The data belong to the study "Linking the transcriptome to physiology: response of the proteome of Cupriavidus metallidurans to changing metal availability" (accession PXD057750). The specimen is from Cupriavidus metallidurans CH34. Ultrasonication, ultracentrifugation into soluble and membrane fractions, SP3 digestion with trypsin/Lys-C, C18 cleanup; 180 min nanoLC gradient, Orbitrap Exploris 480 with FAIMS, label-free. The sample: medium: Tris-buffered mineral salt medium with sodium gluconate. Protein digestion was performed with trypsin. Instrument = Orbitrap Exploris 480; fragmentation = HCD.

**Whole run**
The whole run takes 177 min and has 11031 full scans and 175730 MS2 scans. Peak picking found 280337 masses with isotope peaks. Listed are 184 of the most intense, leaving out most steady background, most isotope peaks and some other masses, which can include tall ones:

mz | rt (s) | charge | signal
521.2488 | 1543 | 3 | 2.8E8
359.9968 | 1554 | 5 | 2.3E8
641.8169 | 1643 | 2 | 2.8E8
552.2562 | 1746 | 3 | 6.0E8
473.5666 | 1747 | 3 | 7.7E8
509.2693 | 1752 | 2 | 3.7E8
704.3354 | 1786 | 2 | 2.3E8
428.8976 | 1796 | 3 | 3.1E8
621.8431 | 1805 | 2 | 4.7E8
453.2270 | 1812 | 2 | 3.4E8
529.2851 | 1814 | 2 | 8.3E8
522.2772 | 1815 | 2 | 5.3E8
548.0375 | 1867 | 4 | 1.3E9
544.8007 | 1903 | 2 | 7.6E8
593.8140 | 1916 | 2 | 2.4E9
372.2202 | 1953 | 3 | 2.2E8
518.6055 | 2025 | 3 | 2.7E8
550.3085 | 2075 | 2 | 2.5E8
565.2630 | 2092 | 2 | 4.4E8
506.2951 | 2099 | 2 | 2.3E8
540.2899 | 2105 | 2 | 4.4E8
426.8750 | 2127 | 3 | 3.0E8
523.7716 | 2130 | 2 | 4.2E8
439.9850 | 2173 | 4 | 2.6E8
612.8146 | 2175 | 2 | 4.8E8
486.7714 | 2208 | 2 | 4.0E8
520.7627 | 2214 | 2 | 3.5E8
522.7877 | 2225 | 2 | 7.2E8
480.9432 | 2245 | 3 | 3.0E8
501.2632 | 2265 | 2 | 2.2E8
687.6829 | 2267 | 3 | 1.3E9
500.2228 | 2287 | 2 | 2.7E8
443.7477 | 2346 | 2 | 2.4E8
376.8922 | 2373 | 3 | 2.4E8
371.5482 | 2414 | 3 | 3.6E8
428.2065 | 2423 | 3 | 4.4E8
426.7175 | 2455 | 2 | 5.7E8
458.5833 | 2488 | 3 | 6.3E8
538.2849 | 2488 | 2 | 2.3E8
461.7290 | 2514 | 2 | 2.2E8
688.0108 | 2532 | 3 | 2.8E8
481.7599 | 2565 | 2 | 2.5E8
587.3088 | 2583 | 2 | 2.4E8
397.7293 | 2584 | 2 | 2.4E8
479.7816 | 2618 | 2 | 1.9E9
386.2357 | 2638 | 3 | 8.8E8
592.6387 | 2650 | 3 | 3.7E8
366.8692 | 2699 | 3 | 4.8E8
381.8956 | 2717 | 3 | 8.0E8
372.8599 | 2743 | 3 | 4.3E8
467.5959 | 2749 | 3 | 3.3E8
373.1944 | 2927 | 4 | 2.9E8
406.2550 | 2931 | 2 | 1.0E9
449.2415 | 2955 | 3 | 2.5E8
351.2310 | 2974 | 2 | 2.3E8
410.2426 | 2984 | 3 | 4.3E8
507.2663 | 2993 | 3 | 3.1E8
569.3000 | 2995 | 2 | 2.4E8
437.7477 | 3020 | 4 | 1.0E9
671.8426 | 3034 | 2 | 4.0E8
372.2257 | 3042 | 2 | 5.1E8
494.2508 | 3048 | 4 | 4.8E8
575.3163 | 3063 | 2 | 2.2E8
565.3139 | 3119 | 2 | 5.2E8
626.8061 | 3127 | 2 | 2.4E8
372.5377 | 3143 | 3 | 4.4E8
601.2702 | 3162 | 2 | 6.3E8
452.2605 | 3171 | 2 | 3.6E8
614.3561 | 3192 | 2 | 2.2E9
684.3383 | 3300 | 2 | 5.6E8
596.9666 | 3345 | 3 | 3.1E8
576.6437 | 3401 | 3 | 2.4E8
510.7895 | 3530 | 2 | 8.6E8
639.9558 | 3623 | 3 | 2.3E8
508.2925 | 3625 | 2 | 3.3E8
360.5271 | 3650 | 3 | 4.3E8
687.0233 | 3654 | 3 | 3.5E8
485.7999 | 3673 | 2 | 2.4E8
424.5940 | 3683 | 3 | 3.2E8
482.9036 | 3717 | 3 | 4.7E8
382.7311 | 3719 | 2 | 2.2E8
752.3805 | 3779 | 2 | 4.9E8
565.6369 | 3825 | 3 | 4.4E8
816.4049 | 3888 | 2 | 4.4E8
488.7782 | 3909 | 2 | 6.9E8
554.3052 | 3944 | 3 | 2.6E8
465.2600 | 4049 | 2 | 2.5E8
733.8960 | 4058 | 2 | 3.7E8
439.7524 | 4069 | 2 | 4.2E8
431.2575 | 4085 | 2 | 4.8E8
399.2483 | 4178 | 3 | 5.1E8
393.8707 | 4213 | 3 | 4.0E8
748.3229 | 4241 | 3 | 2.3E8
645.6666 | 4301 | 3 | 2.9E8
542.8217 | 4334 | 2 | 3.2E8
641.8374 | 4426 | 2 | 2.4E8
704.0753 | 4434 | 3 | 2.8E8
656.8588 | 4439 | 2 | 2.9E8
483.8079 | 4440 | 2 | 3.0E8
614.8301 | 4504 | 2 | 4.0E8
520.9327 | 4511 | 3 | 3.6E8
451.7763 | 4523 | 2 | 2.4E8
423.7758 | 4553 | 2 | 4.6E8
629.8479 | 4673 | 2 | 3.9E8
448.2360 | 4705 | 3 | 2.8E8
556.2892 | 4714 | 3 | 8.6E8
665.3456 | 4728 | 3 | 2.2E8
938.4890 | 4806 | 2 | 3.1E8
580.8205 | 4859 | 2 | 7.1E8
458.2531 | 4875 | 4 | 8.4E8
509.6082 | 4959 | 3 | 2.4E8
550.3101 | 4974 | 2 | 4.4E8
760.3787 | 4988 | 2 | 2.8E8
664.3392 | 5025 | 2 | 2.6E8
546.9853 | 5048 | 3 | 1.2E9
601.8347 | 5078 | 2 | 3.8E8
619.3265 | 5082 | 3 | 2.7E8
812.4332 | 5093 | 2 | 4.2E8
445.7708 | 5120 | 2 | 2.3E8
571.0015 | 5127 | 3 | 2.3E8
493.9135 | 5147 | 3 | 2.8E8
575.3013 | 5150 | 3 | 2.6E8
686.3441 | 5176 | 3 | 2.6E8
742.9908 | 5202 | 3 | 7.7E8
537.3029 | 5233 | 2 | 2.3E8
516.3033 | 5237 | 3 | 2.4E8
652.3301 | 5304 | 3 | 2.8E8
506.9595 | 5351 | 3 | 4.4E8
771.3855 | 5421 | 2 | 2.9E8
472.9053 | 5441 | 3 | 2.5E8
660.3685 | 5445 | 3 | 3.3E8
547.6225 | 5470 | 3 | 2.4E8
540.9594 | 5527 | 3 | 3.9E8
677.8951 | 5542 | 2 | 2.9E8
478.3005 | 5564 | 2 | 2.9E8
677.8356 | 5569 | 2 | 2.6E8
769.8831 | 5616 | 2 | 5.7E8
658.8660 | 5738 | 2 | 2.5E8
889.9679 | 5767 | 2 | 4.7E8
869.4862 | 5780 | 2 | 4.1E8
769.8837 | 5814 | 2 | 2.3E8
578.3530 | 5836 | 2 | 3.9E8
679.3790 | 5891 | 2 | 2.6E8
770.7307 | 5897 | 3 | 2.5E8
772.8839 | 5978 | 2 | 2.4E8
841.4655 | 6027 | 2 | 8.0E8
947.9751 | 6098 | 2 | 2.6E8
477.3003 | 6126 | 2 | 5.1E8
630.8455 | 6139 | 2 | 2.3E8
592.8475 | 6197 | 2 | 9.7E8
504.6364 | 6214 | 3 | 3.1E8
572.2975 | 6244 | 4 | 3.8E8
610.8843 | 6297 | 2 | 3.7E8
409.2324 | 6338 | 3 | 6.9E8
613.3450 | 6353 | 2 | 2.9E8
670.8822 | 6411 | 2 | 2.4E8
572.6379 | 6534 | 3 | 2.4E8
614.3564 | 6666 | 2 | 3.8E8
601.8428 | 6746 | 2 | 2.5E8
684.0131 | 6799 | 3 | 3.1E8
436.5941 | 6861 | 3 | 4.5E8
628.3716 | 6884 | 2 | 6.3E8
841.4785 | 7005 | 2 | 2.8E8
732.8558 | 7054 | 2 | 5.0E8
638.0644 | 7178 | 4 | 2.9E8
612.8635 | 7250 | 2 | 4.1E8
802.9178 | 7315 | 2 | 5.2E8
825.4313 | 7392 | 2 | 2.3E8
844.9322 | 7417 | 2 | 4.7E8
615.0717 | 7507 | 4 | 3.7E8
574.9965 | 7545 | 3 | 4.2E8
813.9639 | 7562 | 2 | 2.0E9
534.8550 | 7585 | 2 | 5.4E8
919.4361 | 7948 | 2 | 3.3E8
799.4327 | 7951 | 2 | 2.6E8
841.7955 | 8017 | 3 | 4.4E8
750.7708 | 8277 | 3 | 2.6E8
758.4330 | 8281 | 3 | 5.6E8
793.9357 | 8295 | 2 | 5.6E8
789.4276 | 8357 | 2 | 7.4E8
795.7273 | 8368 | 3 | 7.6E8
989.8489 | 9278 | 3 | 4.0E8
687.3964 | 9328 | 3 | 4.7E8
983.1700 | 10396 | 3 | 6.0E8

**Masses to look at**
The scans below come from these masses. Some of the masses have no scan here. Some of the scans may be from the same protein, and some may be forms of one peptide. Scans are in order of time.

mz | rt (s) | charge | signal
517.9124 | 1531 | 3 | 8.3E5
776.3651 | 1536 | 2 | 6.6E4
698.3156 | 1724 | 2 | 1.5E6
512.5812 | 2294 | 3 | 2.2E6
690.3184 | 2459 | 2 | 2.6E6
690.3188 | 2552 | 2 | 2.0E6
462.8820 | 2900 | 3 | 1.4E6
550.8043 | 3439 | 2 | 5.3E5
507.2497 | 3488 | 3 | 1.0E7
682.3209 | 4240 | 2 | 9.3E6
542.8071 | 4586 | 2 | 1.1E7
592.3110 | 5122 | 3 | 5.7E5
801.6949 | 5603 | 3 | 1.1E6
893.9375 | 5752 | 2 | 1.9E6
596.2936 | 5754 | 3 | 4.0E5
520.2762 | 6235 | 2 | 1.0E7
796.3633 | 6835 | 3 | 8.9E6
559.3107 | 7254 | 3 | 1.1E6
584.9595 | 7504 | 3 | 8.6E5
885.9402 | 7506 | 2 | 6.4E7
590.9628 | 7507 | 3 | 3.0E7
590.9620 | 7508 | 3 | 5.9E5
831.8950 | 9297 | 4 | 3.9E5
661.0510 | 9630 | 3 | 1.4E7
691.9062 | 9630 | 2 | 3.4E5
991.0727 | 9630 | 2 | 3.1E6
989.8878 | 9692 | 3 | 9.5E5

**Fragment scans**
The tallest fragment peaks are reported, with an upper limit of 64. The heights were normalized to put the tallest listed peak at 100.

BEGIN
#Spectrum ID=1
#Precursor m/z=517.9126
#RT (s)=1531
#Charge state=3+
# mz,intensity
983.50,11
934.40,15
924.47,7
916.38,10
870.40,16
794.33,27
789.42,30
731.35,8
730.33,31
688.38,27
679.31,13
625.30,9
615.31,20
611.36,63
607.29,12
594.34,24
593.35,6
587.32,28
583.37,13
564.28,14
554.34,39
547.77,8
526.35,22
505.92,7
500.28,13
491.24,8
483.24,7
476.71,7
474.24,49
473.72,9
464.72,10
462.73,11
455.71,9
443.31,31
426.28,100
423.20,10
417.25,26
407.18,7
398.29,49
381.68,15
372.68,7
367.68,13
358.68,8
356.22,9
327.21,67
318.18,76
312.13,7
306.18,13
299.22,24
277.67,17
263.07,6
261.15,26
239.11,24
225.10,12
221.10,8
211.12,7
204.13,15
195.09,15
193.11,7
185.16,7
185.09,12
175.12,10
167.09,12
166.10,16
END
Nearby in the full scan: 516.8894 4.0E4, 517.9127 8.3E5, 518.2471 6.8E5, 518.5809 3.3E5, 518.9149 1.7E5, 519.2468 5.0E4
Peaks accounted for: 426.28 is b4, 318.18 is y4, 327.21 is b3, 611.36 is b6, 398.29 is a4, 554.34 is b5, 730.33 is y8-CH4SO, 794.33 is y8, 261.15 is y3, 417.25 is y5, 299.22 is a3, 594.34 is b6-NH3, 526.35 is a5, 615.31 is y7-CH4SO, 277.67 is b5^2+, 204.13 is y2, 934.40 is y10-CH4SO, 564.28 is y6, 583.37 is a6, 306.18 is b6^2+, 500.28 is y6-CH4SO, 679.31 is y7, 263.07 is internal M[Oxidation]D, 593.35 is b6-H2O
Putative peptide: RGIVQGM[Oxidation]DDM[Oxidation]VGGGK, probability 0.99
From: Elongation factor G 1 (fusA1, Q1LI29)

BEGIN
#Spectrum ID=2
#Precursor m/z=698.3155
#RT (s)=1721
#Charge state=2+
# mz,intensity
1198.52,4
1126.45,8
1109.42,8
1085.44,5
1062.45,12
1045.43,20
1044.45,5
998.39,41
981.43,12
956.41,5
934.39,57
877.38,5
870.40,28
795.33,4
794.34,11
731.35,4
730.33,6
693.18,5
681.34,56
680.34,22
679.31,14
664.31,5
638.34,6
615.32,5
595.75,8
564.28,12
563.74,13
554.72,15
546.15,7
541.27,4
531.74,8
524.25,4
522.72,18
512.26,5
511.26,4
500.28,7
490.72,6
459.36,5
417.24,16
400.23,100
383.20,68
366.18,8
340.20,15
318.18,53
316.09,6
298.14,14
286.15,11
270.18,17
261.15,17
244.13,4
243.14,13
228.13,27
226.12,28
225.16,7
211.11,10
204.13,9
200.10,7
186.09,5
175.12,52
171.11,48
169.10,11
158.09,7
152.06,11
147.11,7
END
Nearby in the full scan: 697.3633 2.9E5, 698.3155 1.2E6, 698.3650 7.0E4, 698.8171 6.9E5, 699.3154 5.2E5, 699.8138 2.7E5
Relative to scan 1, this peptide measures about 156.10 Da lighter. Shared peaks include that scan's y2, y3, y4, y5, y6, y7 and y8. Shifted by that mass: scan 1's b3 to 171.11 (b2 here), b4 to 270.18 (b3 here).
Peaks accounted for: 934.39 is y10-CH4SO, 318.18 is y4, 171.11 is b2, 998.39 is y10, 261.15 is y3, 270.18 is b3, 417.24 is y5, 554.72 is y11-H2O^2+, 679.31 is y7, 563.74 is y11^2+, 243.14 is y3-H2O, 564.28 is y6, 1062.45 is y11-CH4SO, 794.34 is y8, 204.13 is y2, 1109.42 is y11-NH3, 1126.45 is y11, 500.28 is y6-CH4SO, 147.11 is y1, 730.33 is y8-CH4SO, 877.38 is y9-CH4SO, 244.13 is y3-NH3
Putative peptide: GIVQGM[Oxidation]DDM[Oxidation]VGGGK, probability 0.99
From: Elongation factor G 1 (fusA1, Q1LI29)

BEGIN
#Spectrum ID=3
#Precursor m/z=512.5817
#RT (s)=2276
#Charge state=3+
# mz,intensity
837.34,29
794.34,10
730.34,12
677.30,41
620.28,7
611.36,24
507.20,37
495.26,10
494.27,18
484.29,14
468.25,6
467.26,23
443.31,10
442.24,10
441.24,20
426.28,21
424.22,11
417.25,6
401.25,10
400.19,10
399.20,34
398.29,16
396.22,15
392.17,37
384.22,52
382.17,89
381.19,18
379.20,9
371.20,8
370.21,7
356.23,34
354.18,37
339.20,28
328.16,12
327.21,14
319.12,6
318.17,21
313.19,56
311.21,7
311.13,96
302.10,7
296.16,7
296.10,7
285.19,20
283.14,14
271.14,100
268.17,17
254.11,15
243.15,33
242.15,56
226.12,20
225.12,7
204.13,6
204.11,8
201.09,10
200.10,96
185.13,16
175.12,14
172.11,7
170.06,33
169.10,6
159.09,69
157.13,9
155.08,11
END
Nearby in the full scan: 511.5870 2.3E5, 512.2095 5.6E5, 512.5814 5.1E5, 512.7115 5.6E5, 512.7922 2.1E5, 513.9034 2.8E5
Compared with scan 1, the neutral mass is about 15.99 Da lighter. The peaks in common include scan 1's b3, b4, b6, y2, y4, y5 and y8.
Peaks accounted for: 243.15 is y3-H2O, 611.36 is b6, 426.28 is b4, 318.17 is y4, 398.29 is a4, 327.21 is b3, 730.34 is y8-CH4SO, 794.34 is y8, 204.13 is y2, 417.25 is y5
Putative peptide: RGIVQGMDDM[Oxidation]VGGGK, probability 0.70 / RGIVQGM[Oxidation]DDMVGGGK, probability 0.15
From: Elongation factor G 1 (fusA1, Q1LI29)

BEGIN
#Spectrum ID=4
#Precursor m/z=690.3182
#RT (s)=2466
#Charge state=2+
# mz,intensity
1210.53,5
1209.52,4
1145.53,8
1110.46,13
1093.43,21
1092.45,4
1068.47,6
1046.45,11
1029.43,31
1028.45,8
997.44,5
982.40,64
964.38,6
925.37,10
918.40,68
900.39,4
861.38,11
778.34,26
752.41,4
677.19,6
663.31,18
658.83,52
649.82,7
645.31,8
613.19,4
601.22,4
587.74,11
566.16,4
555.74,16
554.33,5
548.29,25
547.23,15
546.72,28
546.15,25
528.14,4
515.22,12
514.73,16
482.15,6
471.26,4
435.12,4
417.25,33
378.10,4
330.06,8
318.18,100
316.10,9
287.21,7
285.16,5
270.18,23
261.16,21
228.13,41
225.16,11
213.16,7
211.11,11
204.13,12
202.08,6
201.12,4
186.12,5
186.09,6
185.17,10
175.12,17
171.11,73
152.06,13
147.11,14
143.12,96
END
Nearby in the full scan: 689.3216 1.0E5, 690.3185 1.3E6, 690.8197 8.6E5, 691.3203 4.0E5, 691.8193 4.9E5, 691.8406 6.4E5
Compared with scan 2, this peptide measures about 15.99 Da lighter. Recurring here: that scan's b2, b3, y1, y2, y3, y4 and y5. Moved by the same mass: scan 2's y6 to 548.29, y7 to 663.31, y8 to 778.34, y10 to 982.40, y11 to 1110.46.
Peaks accounted for: 318.18 is y4, 143.12 is a2, 171.11 is b2, 918.40 is y10-CH4SO, 982.40 is y10, 228.13 is internal VQ, 417.25 is y5, 546.72 is y11-H2O^2+, 778.34 is y8, 548.29 is y6, 270.18 is b3, 261.16 is y3, 1093.43 is y11-NH3, 663.31 is y7, 147.11 is y1, 1110.46 is y11, 204.13 is y2, 861.38 is y9-CH4SO, 1046.45 is y11-CH4SO, 185.17 is internal IV-CO, 925.37 is y9, 1145.53 is y12-CH4SO, 213.16 is internal IV, 186.09 is internal QG, 964.38 is y10-H2O, 186.12 is y2-H2O, 285.16 is internal VQG, 1210.53 is y12 iso1, 1092.45 is y11-H2O, 435.12 is internal GM[Oxidation]DD, 378.10 is internal M[Oxidation]DD, 1209.52 is y12
Putative peptide: GIVQGM[Oxidation]DDMVGGGK, probability 0.99
From: Elongation factor G 1 (fusA1, Q1LI29)

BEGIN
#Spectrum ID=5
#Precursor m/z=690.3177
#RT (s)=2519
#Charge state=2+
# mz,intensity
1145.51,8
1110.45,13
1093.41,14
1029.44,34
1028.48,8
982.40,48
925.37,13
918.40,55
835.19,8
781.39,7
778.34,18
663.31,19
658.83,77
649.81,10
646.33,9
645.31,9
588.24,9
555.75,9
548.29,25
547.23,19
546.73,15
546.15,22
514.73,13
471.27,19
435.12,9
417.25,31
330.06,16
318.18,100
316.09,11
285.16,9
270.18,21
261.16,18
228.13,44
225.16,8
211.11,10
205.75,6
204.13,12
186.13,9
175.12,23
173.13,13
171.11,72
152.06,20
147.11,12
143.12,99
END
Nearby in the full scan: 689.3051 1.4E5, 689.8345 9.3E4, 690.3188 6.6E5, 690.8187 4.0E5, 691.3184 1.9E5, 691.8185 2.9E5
The same precursor as scan 4. The peaks in common include that scan's y4, y5, y6, y7, y8, y9, y10 and y11.
Peaks accounted for: 318.18 is y4, 143.12 is a2, 171.11 is b2, 918.40 is y10-CH4SO, 982.40 is y10, 228.13 is internal VQ, 417.25 is y5, 548.29 is y6, 270.18 is b3, 547.23 is y11-H2O^2+ iso1, 663.31 is y7, 778.34 is y8, 261.16 is y3, 546.73 is y11-H2O^2+, 925.37 is y9, 1110.45 is y11, 147.11 is y1, 204.13 is y2, 285.16 is internal VQG, 645.31 is y7-H2O, 186.13 is y2-H2O
Putative peptide: GIVQGM[Oxidation]DDMVGGGK, probability 0.99
From: Elongation factor G 1 (fusA1, Q1LI29)

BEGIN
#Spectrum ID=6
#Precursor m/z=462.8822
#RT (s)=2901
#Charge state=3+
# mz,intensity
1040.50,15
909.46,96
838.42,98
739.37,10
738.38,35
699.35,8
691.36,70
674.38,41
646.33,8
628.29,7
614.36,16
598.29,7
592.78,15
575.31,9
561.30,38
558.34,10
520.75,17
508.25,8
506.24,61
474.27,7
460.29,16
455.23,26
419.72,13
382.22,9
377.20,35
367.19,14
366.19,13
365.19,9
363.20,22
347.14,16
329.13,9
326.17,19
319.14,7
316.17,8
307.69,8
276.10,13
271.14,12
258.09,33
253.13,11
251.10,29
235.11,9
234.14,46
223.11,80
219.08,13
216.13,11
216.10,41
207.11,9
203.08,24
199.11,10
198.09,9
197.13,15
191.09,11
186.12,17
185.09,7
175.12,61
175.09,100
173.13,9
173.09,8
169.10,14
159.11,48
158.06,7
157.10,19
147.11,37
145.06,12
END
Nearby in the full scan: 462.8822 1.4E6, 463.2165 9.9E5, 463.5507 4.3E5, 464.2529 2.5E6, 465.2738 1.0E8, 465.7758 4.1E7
Peaks accounted for: 175.09 is a2, 838.42 is y6, 909.46 is y7, 691.36 is y5, 506.24 is y4, 175.12 is y1, 216.10 is internal AGS, 377.20 is y3, 258.09 is internal GSM-H2O, 455.23 is y7^2+, 203.08 is b2, 520.75 is y8^2+, 347.14 is b4, 592.78 is y10^2+, 1040.50 is y8, 219.08 is internal SM, 419.72 is y6^2+, 276.10 is internal GSM, 145.06 is internal GS, 191.09 is internal SM-CO, 198.09 is internal AGS-H2O, 329.13 is b4-H2O, 319.14 is a4, 628.29 is y11^2+
Putative peptide: MAGSMAFK[Carbamidomethyl]EAMR, probability 0.90
From: Elongation factor G 1 (fusA1, Q1LI29)

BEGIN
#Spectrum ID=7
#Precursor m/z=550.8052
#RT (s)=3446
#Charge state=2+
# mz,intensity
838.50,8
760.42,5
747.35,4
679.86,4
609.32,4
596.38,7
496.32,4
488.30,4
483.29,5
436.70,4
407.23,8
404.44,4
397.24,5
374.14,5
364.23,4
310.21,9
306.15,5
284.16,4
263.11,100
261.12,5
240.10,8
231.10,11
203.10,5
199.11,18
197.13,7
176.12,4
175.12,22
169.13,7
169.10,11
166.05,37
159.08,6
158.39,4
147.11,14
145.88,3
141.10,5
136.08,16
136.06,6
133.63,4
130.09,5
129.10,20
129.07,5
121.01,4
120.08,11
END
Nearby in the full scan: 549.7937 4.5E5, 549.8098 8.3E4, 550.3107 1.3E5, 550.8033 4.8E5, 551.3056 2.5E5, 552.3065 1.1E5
Peaks accounted for: 263.11 is y2, 166.05 is y1, 199.11 is y2-CH4SO, 310.21 is internal PVL, 838.50 is b8, 596.38 is b6, 483.29 is b5, 397.24 is internal SPVL, 374.14 is y3-H2O, 284.16 is internal SPV
Putative peptide: KASPVLLEPM[Oxidation], probability 0.65
From: Elongation factor G 1 (fusA1, Q1LI29), if the peptide is right

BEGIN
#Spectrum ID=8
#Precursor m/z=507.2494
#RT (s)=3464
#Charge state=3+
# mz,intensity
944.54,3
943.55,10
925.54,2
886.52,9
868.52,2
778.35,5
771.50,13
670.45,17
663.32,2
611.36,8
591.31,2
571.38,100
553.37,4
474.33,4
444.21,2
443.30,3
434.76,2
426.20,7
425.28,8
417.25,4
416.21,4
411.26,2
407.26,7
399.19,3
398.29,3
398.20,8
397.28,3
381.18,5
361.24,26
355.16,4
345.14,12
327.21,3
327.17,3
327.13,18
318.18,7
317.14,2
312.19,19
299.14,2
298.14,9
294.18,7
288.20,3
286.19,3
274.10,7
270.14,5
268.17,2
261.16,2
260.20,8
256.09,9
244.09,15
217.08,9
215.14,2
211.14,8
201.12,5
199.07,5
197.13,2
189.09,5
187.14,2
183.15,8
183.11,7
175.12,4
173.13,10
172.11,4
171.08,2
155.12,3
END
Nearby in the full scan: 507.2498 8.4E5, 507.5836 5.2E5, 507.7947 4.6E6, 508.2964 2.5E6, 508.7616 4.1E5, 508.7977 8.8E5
Relative to scan 1, the neutral mass is about 31.99 Da lighter. The peaks in common include that scan's b3, b6, y3, y4 and y5.
Peaks accounted for: 611.36 is b6, 318.18 is y4, 778.35 is y8, 417.25 is y5, 327.21 is b3, 663.32 is y7, 261.16 is y3
Putative peptide: RGIVQGMDDMVGGGK, probability 0.90
From: Elongation factor G 1 (fusA1, Q1LI29)
Likely also present: AGDTVPITLK, charge 2, m/z 507.80; its peaks: 244.09 is b3, 260.20 is y2, 361.24 is y3, 444.21 is b5, 474.33 is y4, 571.38 is y5, 670.45 is y6, 771.50 is y7, 886.52 is y8, 943.55 is y9

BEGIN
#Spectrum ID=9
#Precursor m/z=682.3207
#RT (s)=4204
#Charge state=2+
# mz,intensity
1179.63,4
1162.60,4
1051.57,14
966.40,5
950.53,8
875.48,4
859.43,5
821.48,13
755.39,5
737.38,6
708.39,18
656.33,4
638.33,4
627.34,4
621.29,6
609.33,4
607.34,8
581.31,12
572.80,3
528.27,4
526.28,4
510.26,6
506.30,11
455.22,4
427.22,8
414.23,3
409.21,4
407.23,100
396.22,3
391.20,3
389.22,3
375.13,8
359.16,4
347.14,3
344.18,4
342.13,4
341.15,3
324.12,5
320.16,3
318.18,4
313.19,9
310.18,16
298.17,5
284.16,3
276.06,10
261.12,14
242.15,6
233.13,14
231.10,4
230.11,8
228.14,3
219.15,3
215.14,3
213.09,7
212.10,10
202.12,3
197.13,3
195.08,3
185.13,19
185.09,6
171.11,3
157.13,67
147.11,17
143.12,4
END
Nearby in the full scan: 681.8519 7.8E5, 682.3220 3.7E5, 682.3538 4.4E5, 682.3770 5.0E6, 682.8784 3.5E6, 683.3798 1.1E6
Against scan 5, this peptide measures about 15.99 Da lighter. The peaks in common include that scan's b2, y1 and y4. Shifted by that mass: that scan's y10 to 966.40.
Peaks accounted for: 147.11 is y1, 966.40 is y10, 318.18 is y4, 143.12 is a2, 171.11 is b2
Putative peptide: GIVQGMDDMVGGGK, probability 0.90
From: Elongation factor G 1 (fusA1, Q1LI29)

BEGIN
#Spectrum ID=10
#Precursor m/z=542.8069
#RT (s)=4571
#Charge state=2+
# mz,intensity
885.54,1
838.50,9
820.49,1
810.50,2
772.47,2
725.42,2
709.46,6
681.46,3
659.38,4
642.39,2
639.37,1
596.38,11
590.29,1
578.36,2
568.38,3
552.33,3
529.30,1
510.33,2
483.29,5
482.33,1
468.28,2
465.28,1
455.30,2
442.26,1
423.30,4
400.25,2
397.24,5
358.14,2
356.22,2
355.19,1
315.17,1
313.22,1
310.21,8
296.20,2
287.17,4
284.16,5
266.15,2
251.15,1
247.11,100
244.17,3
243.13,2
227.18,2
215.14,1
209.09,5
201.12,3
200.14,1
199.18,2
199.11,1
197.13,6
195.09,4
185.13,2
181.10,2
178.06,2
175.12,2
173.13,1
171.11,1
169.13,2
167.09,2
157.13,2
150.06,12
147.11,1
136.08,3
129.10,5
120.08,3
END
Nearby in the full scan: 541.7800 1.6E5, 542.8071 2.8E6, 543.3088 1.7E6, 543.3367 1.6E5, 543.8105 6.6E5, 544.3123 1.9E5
Peaks accounted for: 247.11 is y2, 150.06 is y1, 596.38 is b6, 838.50 is b8, 310.21 is internal PVL, 709.46 is b7, 197.13 is internal PV, 284.16 is internal SPV, 397.24 is internal SPVL, 483.29 is b5, 287.17 is b3, 423.30 is internal PVLL, 552.33 is internal PVLLE, 568.38 is a6, 681.46 is a7, 468.28 is b9^2+, 455.30 is a5, 266.15 is internal SPV-H2O, 169.13 is internal PV-CO, 199.18 is internal LL-CO, 243.13 is internal LE, 356.22 is internal LLE, 227.18 is internal LL, 358.14 is y3-H2O, 810.50 is a8, 578.36 is b6-H2O, 200.14 is b2, 820.49 is b8-H2O, 355.19 is internal ASPV, 215.14 is internal LE-CO, 465.28 is b5-H2O
Putative peptide: KASPVLLEPM, probability 0.99
From: Elongation factor G 1 (fusA1, Q1LI29)

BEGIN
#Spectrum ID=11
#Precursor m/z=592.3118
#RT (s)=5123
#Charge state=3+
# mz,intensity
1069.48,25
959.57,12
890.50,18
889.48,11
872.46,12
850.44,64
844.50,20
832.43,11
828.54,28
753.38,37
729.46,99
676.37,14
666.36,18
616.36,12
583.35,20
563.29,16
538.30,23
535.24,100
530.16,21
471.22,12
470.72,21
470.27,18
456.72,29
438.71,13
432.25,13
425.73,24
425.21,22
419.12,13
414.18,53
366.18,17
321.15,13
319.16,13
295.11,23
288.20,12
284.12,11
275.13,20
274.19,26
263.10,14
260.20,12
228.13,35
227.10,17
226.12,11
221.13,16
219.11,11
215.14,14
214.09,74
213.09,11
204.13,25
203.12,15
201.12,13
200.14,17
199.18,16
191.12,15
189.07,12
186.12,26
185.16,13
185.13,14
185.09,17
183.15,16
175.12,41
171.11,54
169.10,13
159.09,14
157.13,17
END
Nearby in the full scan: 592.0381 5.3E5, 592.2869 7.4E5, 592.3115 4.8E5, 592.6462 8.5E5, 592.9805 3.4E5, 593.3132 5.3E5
Peaks accounted for: 729.46 is y7, 850.44 is y16-H2O^2+, 171.11 is b2, 753.38 is y14^2+, 828.54 is y8, 186.12 is y1-H2O, 204.13 is y1, 419.12 is internal GMDD, 959.57 is y9
Putative peptide: GIVQGMDDMVGGGKIIK[Carbamidomethyl], probability 0.30 / GIVQGMDDMVGGGK[Carbamidomethyl]IIK, probability 0.05
From: Elongation factor G 1 (fusA1, Q1LI29), if the peptide is right

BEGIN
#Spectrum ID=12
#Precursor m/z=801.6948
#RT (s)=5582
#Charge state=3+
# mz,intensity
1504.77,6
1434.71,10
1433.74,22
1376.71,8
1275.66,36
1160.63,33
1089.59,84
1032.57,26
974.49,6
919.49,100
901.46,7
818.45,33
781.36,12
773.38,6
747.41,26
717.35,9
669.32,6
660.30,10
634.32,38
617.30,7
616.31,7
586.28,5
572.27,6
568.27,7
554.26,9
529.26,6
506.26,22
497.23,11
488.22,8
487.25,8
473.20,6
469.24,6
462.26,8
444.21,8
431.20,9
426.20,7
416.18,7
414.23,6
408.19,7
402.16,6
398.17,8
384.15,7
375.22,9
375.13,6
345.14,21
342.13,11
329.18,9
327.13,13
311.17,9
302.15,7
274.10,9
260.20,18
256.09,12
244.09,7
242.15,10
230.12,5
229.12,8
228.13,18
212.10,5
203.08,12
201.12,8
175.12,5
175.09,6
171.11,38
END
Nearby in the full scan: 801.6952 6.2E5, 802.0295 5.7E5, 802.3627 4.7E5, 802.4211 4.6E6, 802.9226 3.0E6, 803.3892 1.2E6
Peaks accounted for: 634.32 is y6, 203.08 is b2, 781.36 is y7, 431.20 is b4, 717.35 is y7-CH4SO, 462.26 is y4, 616.31 is y6-H2O, 302.15 is b3, 617.30 is y6-NH3, 974.49 is y10-CH4SO, 175.09 is a2, 175.12 is y1
Putative peptide: MAVEVETPEDYTGTVM[Oxidation]GDLSSR, probability 0.85
From: Elongation factor G 1 (fusA1, Q1LI29)

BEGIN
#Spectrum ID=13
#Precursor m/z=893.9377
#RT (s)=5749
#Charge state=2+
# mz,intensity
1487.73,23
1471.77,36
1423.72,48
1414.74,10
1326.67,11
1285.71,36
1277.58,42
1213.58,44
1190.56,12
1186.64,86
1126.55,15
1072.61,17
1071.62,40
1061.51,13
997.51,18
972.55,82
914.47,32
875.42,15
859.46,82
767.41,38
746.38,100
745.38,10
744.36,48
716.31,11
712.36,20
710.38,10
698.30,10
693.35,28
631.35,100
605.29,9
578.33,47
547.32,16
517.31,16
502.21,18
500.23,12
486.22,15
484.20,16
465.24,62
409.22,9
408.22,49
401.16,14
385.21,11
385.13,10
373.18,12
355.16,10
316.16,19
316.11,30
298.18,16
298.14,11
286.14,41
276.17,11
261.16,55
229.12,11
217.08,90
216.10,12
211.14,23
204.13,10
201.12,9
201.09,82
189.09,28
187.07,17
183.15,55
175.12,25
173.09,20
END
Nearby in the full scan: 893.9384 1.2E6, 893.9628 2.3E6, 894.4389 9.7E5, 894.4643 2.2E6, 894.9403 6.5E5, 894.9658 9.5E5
Peaks accounted for: 201.09 is b2, 1423.72 is y13-CH4SO, 744.36 is y13^2+, 1213.58 is y11-CH4SO, 1277.58 is y11, 767.41 is y7, 914.47 is y8, 693.35 is y6-NH3, 175.12 is y1, 1487.73 is y13, 173.09 is a2, 712.36 is y13-CH4SO^2+, 997.51 is y9-CH4SO, 298.18 is internal PLS, 547.32 is y5, 1126.55 is y10-CH4SO, 1061.51 is y9, 1190.56 is y10, 1326.67 is y12-CH4SO, 710.38 is y6
Putative peptide: AEVPLSEM[Oxidation]FGYSTALR, probability 0.99
From: Elongation factor G 1 (fusA1, Q1LI29)

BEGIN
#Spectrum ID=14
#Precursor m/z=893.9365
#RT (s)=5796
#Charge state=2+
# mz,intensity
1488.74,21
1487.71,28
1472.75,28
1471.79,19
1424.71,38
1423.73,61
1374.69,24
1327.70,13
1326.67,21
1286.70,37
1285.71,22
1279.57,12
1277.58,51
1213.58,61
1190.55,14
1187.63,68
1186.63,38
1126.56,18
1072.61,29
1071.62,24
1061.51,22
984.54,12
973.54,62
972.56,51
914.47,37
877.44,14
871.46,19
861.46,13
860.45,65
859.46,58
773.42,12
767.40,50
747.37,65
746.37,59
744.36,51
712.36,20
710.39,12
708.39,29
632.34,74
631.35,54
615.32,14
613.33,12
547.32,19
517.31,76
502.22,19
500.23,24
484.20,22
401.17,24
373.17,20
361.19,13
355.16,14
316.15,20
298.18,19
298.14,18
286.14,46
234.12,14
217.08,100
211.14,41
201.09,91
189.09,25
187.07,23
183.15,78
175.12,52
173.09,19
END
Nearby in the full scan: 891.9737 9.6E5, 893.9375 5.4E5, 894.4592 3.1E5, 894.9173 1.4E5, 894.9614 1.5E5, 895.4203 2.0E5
Same precursor as scan 13. The peaks in common include that scan's y6, y7, y8, y9, y10, y11, y13 and y13^2+.
Peaks accounted for: 201.09 is b2, 1213.58 is y11-CH4SO, 175.12 is y1, 1277.58 is y11, 744.36 is y13^2+, 767.40 is y7, 914.47 is y8, 1487.71 is y13, 1061.51 is y9, 1326.67 is y12-CH4SO, 712.36 is y13-CH4SO^2+, 298.18 is internal PLS, 547.32 is y5, 173.09 is a2, 1190.55 is y10, 710.39 is y6
Putative peptide: AEVPLSEM[Oxidation]FGYSTALR, probability 0.99
From: Elongation factor G 1 (fusA1, Q1LI29)

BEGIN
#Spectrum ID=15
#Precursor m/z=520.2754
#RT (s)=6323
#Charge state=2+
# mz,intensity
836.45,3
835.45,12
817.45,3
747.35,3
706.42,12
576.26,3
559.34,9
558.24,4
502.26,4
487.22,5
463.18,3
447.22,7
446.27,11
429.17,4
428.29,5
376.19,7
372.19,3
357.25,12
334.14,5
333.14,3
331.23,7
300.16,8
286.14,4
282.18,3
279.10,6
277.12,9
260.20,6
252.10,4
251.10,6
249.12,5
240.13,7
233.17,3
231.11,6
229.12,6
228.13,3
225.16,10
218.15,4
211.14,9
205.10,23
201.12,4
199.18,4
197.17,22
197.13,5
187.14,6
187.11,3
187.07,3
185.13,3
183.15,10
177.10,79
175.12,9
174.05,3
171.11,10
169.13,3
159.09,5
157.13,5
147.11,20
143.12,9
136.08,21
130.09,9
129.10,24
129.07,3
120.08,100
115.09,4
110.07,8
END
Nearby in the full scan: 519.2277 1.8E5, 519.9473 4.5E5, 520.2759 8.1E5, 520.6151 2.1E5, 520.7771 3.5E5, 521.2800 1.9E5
Peaks accounted for: 120.08 is F immonium, 177.10 is a2, 129.10 is y1-H2O, 205.10 is b2, 147.11 is y1, 835.45 is y7, 706.42 is y6, 446.27 is y4, 130.09 is y1-NH3, 559.34 is y5, 277.12 is internal FE, 300.16 is internal IDA, 376.19 is internal FID, 331.23 is y3, 447.22 is internal FIDA, 260.20 is y2, 229.12 is internal ID, 334.14 is b3, 249.12 is internal FE-CO, 157.13 is internal AI-CO, 201.12 is internal ID-CO, 817.45 is y7-H2O, 187.07 is internal DA, 185.13 is internal AI
Putative peptide: GFEFIDAIK, probability 0.99
From: Elongation factor G 1 (fusA1, Q1LI29)

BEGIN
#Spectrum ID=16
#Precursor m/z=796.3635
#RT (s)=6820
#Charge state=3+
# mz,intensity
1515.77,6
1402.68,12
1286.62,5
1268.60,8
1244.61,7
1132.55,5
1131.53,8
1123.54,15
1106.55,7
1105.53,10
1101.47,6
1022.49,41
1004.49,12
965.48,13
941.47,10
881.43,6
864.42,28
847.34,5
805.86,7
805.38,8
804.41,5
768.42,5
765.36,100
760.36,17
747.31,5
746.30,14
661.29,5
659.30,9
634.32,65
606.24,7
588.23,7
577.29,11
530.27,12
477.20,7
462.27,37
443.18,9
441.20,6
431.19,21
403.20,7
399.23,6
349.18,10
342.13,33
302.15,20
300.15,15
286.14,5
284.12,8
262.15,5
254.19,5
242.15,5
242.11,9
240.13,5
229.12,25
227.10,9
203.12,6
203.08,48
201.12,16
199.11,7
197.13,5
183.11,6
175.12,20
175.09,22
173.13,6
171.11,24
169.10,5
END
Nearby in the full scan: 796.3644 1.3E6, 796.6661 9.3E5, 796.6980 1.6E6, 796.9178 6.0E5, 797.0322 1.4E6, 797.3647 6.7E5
Relative to scan 12, the neutral mass is about 15.99 Da lighter. Shared peaks include scan 12's b2, b3, b4, y1, y4 and y6. Moved by the same mass: scan 12's y7 to 765.36.
Peaks accounted for: 765.36 is y7, 634.32 is y6, 203.08 is b2, 1022.49 is y10, 462.27 is y4, 342.13 is internal PED, 864.42 is y8, 229.12 is internal VE, 171.11 is internal AV, 175.09 is a2, 431.19 is b4, 175.12 is y1, 302.15 is b3, 760.36 is b7, 201.12 is internal TV, 1123.54 is y11, 300.15 is internal AVE, 965.48 is y9, 1004.49 is y10-H2O, 530.27 is b5, 577.29 is y5, 1105.53 is y11-H2O, 349.18 is y3, 227.10 is internal PE, 659.30 is b6, 1268.60 is y12-H2O, 606.24 is internal PEDYT, 199.11 is internal TP, 805.86 is y15-NH3^2+, 403.20 is a4, 183.11 is internal TV-H2O, 173.13 is internal TV-CO, 1101.47 is b10, 286.14 is internal GDL, 262.15 is y2, 1286.62 is y12
Putative peptide: MAVEVETPEDYTGTVMGDLSSR, probability 0.99
From: Elongation factor G 1 (fusA1, Q1LI29)

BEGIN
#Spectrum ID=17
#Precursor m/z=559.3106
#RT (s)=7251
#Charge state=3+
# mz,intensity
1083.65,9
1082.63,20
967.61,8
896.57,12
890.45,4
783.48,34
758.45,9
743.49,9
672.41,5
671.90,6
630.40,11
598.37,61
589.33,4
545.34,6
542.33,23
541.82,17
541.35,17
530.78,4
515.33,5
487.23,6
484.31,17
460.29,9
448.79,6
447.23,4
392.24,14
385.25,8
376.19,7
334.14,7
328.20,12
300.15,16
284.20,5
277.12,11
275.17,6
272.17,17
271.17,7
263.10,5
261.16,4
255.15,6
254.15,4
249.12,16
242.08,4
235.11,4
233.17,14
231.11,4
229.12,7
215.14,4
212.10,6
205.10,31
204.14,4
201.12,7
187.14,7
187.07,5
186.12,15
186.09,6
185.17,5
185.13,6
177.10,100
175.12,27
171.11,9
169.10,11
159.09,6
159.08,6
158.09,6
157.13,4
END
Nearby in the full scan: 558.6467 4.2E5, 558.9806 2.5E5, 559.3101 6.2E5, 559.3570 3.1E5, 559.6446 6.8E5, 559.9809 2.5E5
Relative to scan 15, the neutral mass is about 636.37 Da heavier. Recurring here: that scan's b2 and b3. Shifted by that mass: scan 15's y1 to 783.48 (y7 here), y2 to 896.57 (y8 here), y3 to 967.61 (y9 here), y4 to 1082.63 (y10 here).
Peaks accounted for: 177.10 is a2, 598.37 is y6, 783.48 is y7, 205.10 is b2, 175.12 is y1, 542.33 is y10^2+ iso1, 1082.63 is y10, 272.17 is y2, 541.35 is y5, 541.82 is y10^2+, 484.31 is y9^2+, 300.15 is internal IDA, 249.12 is internal FE-CO, 392.24 is y7^2+, 233.17 is internal FI-CO, 896.57 is y8, 277.12 is internal FE, 967.61 is y9, 385.25 is y3, 201.12 is internal ID-CO, 229.12 is internal ID, 334.14 is b3, 271.17 is y5^2+, 376.19 is internal FID, 448.79 is y8^2+, 671.90 is y12^2+, 185.13 is internal AI, 159.08 is internal DA-CO, 158.09 is y1-NH3, 255.15 is y2-NH3, 187.07 is internal DA, 447.23 is internal FIDA, 261.16 is internal FI, 157.13 is internal AI-CO, 530.78 is b9-H2O^2+
Putative peptide: GFEFIDAIK[Carbamidomethyl]GGVIPR, probability 0.75
From: Elongation factor G 1 (fusA1, Q1LI29), if the peptide is right

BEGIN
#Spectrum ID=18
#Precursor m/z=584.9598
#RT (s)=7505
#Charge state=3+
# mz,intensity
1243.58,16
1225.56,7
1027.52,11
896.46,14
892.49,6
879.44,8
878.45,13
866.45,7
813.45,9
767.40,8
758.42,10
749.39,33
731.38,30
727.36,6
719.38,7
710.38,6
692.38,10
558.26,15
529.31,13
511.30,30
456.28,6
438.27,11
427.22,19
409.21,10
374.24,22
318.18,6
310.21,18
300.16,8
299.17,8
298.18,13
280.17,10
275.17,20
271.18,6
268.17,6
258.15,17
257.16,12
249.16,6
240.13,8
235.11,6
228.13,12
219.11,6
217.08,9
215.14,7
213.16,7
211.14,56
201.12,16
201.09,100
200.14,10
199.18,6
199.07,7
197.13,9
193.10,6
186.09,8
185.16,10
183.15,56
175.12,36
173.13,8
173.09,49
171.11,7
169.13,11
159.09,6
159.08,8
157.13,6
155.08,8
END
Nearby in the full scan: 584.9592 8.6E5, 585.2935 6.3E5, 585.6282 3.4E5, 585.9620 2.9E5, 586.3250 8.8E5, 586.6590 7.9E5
Peaks accounted for: none
Putative peptide: unidentified

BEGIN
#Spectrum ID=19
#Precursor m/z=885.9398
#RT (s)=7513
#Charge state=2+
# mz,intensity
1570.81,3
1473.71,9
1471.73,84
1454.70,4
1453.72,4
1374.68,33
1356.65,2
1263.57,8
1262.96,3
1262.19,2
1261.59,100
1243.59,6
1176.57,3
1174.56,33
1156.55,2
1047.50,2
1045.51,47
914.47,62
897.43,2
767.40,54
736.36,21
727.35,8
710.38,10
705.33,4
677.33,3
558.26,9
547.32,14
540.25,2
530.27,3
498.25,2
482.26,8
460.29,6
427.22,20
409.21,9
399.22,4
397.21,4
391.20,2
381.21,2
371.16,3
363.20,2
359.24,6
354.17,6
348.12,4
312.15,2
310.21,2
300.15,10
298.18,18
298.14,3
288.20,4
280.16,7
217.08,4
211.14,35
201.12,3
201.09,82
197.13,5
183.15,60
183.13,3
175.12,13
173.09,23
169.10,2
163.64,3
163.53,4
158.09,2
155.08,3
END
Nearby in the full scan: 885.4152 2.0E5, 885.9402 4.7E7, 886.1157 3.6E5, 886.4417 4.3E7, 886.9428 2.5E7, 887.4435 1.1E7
Compared with scan 14, this peptide measures about 15.99 Da lighter. Recurring here: that scan's b2, y1, y5, y6, y7 and y8. Shifted by that mass, divided by the ion's charge: scan 14's y9 to 1045.51, y10 to 1174.56, y11 to 1261.59, y13 to 1471.73, y13^2+ to 736.36.
Peaks accounted for: 1261.59 is y11, 1471.73 is y13, 201.09 is b2, 914.47 is y8, 183.15 is internal PL-CO, 767.40 is y7, 1045.51 is y9, 211.14 is internal PL, 1374.68 is y12, 1174.56 is y10, 173.09 is a2, 736.36 is y13^2+, 427.22 is internal PLSE, 298.18 is internal PLS, 547.32 is y5, 175.12 is y1, 710.38 is y6, 300.15 is b3, 558.26 is internal PLSEM, 727.35 is y13-H2O^2+, 280.16 is internal PLS-H2O, 1243.59 is y11-H2O, 359.24 is y3, 460.29 is y4, 197.13 is internal VP, 288.20 is y2, 397.21 is b4, 348.12 is internal SEM, 1453.72 is y13-H2O, 705.33 is internal PLSEMF, 217.08 is internal SE, 1454.70 is y13-NH3, 201.12 is internal LS, 158.09 is y1-NH3, 310.21 is internal VPL, 1156.55 is y10-H2O
Putative peptide: AEVPLSEMFGYSTALR, probability 0.99
From: Elongation factor G 1 (fusA1, Q1LI29)

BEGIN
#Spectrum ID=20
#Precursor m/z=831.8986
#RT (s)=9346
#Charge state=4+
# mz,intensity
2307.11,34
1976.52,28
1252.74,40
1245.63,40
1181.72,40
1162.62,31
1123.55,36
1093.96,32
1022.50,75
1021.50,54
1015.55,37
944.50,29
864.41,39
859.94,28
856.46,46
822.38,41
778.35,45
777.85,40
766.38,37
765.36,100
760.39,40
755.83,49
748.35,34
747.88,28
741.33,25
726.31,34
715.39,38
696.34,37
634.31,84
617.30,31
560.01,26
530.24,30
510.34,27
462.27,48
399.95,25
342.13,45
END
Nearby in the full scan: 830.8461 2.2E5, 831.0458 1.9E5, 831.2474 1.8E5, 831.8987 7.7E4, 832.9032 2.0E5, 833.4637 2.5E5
Against scan 16, this peptide measures about 937.50 Da heavier. The peaks in common include that scan's y4, y6, y7, y8, y10 and y11.
Peaks accounted for: 765.36 is y7, 634.31 is y6, 1022.50 is y10, 462.27 is y4, 342.13 is internal PED, 864.41 is y8, 1123.55 is y11, 617.30 is y6-NH3, 530.24 is internal PMMAV
Putative peptide: ASPVLLEPMMAVEVETPEDYTGTVMGDLSSR, probability 0.60
From: Elongation factor G 1 (fusA1, Q1LI29), if the peptide is right

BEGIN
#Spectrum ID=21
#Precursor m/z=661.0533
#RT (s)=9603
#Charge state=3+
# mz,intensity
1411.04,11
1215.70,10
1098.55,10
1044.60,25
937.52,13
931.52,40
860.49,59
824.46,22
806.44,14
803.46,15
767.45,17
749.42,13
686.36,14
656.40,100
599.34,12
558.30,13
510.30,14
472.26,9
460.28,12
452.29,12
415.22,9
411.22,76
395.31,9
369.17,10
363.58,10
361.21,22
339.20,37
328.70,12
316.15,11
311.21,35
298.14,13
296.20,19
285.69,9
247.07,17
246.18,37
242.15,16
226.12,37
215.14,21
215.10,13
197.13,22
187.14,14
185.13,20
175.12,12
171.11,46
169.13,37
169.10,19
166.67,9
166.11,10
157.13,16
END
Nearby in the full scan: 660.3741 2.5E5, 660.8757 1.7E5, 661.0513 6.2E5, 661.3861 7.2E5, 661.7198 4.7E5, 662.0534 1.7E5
Peaks accounted for: 656.40 is y6, 411.22 is internal PVVD, 860.49 is y8, 171.11 is b2, 931.52 is y9, 226.12 is internal PAG, 246.18 is y2, 339.20 is internal LPAG, 169.13 is internal PV-CO, 1044.60 is y10, 361.21 is y3, 824.46 is b9, 197.13 is internal PV, 215.14 is internal TL, 185.13 is internal LA, 169.10 is internal PA, 296.20 is internal PVV, 157.13 is internal LA-CO, 242.15 is internal AGI, 803.46 is y7, 806.44 is b9-H2O, 187.14 is internal TL-CO, 215.10 is internal VD, 749.42 is b8-H2O, 460.28 is y4, 452.29 is internal PAGIL, 599.34 is b6, 328.70 is y6^2+, 316.15 is internal VDT
Putative peptide: GIVDTLPAGILAGFPVVDVK, probability 0.99
From: Elongation factor G 1 (fusA1, Q1LI29)

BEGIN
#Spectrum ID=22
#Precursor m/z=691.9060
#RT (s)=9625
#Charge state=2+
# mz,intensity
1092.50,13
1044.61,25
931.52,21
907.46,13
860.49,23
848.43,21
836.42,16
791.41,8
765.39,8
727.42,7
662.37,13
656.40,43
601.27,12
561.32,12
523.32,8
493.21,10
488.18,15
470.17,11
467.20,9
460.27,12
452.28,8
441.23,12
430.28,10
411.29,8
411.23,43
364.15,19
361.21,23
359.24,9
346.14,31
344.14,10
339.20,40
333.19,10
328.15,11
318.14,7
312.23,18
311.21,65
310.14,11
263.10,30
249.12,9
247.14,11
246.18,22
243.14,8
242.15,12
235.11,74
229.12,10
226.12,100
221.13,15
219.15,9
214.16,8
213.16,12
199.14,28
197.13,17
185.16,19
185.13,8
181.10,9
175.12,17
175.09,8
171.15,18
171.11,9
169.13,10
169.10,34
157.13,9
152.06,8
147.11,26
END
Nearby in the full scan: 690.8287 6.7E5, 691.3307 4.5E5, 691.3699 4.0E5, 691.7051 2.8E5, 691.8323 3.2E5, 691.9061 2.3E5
Against scan 21, this peptide measures about 598.34 Da lighter. The two peak together, so the shorter may have broken off the longer in the ion source. The peaks in common include that scan's y2, y3, y4, y6, y8, y9 and y10. Shifted by that mass: scan 21's b9 to 226.12 (b3 here).
Peaks accounted for: 226.12 is b3, 311.21 is a4, 411.23 is internal PVVD, 656.40 is y6, 339.20 is b4, 169.10 is b2, 147.11 is y1, 1044.61 is y10, 860.49 is y8, 361.21 is y3, 246.18 is y2, 931.52 is y9, 460.27 is y4, 242.15 is internal AGI, 452.28 is b5, 523.32 is b6, 727.42 is b8
Putative peptide: PAGILAGFPVVDVK, probability 0.99
From: Elongation factor G 1 (fusA1, Q1LI29)

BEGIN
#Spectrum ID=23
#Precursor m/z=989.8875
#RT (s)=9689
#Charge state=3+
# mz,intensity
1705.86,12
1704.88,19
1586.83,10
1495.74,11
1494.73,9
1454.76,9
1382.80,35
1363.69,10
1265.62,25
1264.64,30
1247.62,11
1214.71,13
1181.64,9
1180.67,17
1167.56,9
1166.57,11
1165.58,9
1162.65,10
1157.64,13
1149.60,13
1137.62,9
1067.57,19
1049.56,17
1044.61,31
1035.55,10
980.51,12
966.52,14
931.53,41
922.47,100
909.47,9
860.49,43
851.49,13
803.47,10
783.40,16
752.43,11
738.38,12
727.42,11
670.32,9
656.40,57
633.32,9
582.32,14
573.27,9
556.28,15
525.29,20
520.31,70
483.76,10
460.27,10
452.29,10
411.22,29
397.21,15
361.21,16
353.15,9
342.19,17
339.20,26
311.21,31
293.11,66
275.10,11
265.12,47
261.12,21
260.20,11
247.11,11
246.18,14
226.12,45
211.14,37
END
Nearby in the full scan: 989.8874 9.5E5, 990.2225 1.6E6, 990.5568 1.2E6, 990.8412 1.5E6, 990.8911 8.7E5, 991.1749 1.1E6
Peaks accounted for: 293.11 is b2, 656.40 is y6, 265.12 is a2, 226.12 is internal PAG, 860.49 is y8, 931.53 is y9, 1382.80 is y14, 1044.61 is y10, 411.22 is internal PVVD, 339.20 is internal LPAG, 361.21 is y3, 397.21 is internal PAVE, 556.28 is b5-H2O, 246.18 is y2, 582.32 is internal PAVEK[Carbamidomethyl], 1214.71 is y12, 275.10 is b2-H2O, 452.29 is internal PAGIL, 460.27 is y4, 803.47 is y7, 1454.76 is b13-H2O
Putative peptide: EYIPAVEK[Carbamidomethyl]GIVDTLPAGILAGFPVVDVK, probability 0.35
From: Elongation factor G 1 (fusA1, Q1LI29), if the peptide is right

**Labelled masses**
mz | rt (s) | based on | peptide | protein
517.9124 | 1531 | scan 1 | RGIVQGM[Oxidation]DDM[Oxidation]VGGGK | fusA1
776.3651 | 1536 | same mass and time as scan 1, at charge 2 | RGIVQGM[Oxidation]DDM[Oxidation]VGGGK | fusA1
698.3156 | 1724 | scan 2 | GIVQGM[Oxidation]DDM[Oxidation]VGGGK | fusA1
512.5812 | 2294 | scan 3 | RGIVQGMDDM[Oxidation]VGGGK (site uncertain) | fusA1
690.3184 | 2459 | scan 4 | GIVQGM[Oxidation]DDMVGGGK | fusA1
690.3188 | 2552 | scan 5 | GIVQGM[Oxidation]DDMVGGGK | fusA1
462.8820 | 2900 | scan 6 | MAGSMAFK[Carbamidomethyl]EAMR | fusA1
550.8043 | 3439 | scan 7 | KASPVLLEPM[Oxidation] (uncertain) | fusA1, if the peptide is right
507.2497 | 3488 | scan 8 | RGIVQGMDDMVGGGK | fusA1
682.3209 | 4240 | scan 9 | GIVQGMDDMVGGGK | fusA1
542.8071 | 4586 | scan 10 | KASPVLLEPM | fusA1
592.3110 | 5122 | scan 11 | GIVQGMDDMVGGGKIIK[Carbamidomethyl] (only a guess) | fusA1, if the peptide is right
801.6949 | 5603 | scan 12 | MAVEVETPEDYTGTVM[Oxidation]GDLSSR | fusA1
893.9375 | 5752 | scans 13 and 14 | AEVPLSEM[Oxidation]FGYSTALR | fusA1
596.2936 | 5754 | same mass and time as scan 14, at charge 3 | AEVPLSEM[Oxidation]FGYSTALR | fusA1
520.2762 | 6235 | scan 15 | GFEFIDAIK | fusA1
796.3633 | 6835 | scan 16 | MAVEVETPEDYTGTVMGDLSSR | fusA1
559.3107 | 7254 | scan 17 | GFEFIDAIK[Carbamidomethyl]GGVIPR (uncertain) | fusA1, if the peptide is right
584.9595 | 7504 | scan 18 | not assigned | -
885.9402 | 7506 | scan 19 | AEVPLSEMFGYSTALR | fusA1
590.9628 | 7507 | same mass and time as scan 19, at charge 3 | AEVPLSEMFGYSTALR | fusA1
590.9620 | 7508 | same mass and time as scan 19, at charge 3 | AEVPLSEMFGYSTALR | fusA1
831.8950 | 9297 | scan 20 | ASPVLLEPMMAVEVETPEDYTGTVMGDLSSR (uncertain) | fusA1, if the peptide is right
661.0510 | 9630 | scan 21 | GIVDTLPAGILAGFPVVDVK | fusA1
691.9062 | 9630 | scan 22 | PAGILAGFPVVDVK | fusA1
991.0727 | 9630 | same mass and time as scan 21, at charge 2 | GIVDTLPAGILAGFPVVDVK | fusA1
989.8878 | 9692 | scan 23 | EYIPAVEK[Carbamidomethyl]GIVDTLPAGILAGFPVVDVK (only a guess) | fusA1, if the peptide is right

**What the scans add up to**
- Scans 1, 2, 3, 4, 5, 6, 8, 9, 10, 12, 13, 14, 15, 16, 19, 21 and 22: 9 peptides of Elongation factor G 1 (fusA1, Q1LI29). These scans cover residues 530-538, 553-572, 592-650 and 654-669 of its 703 residues. Scans 7, 11, 17, 20 and 23 may belong here too.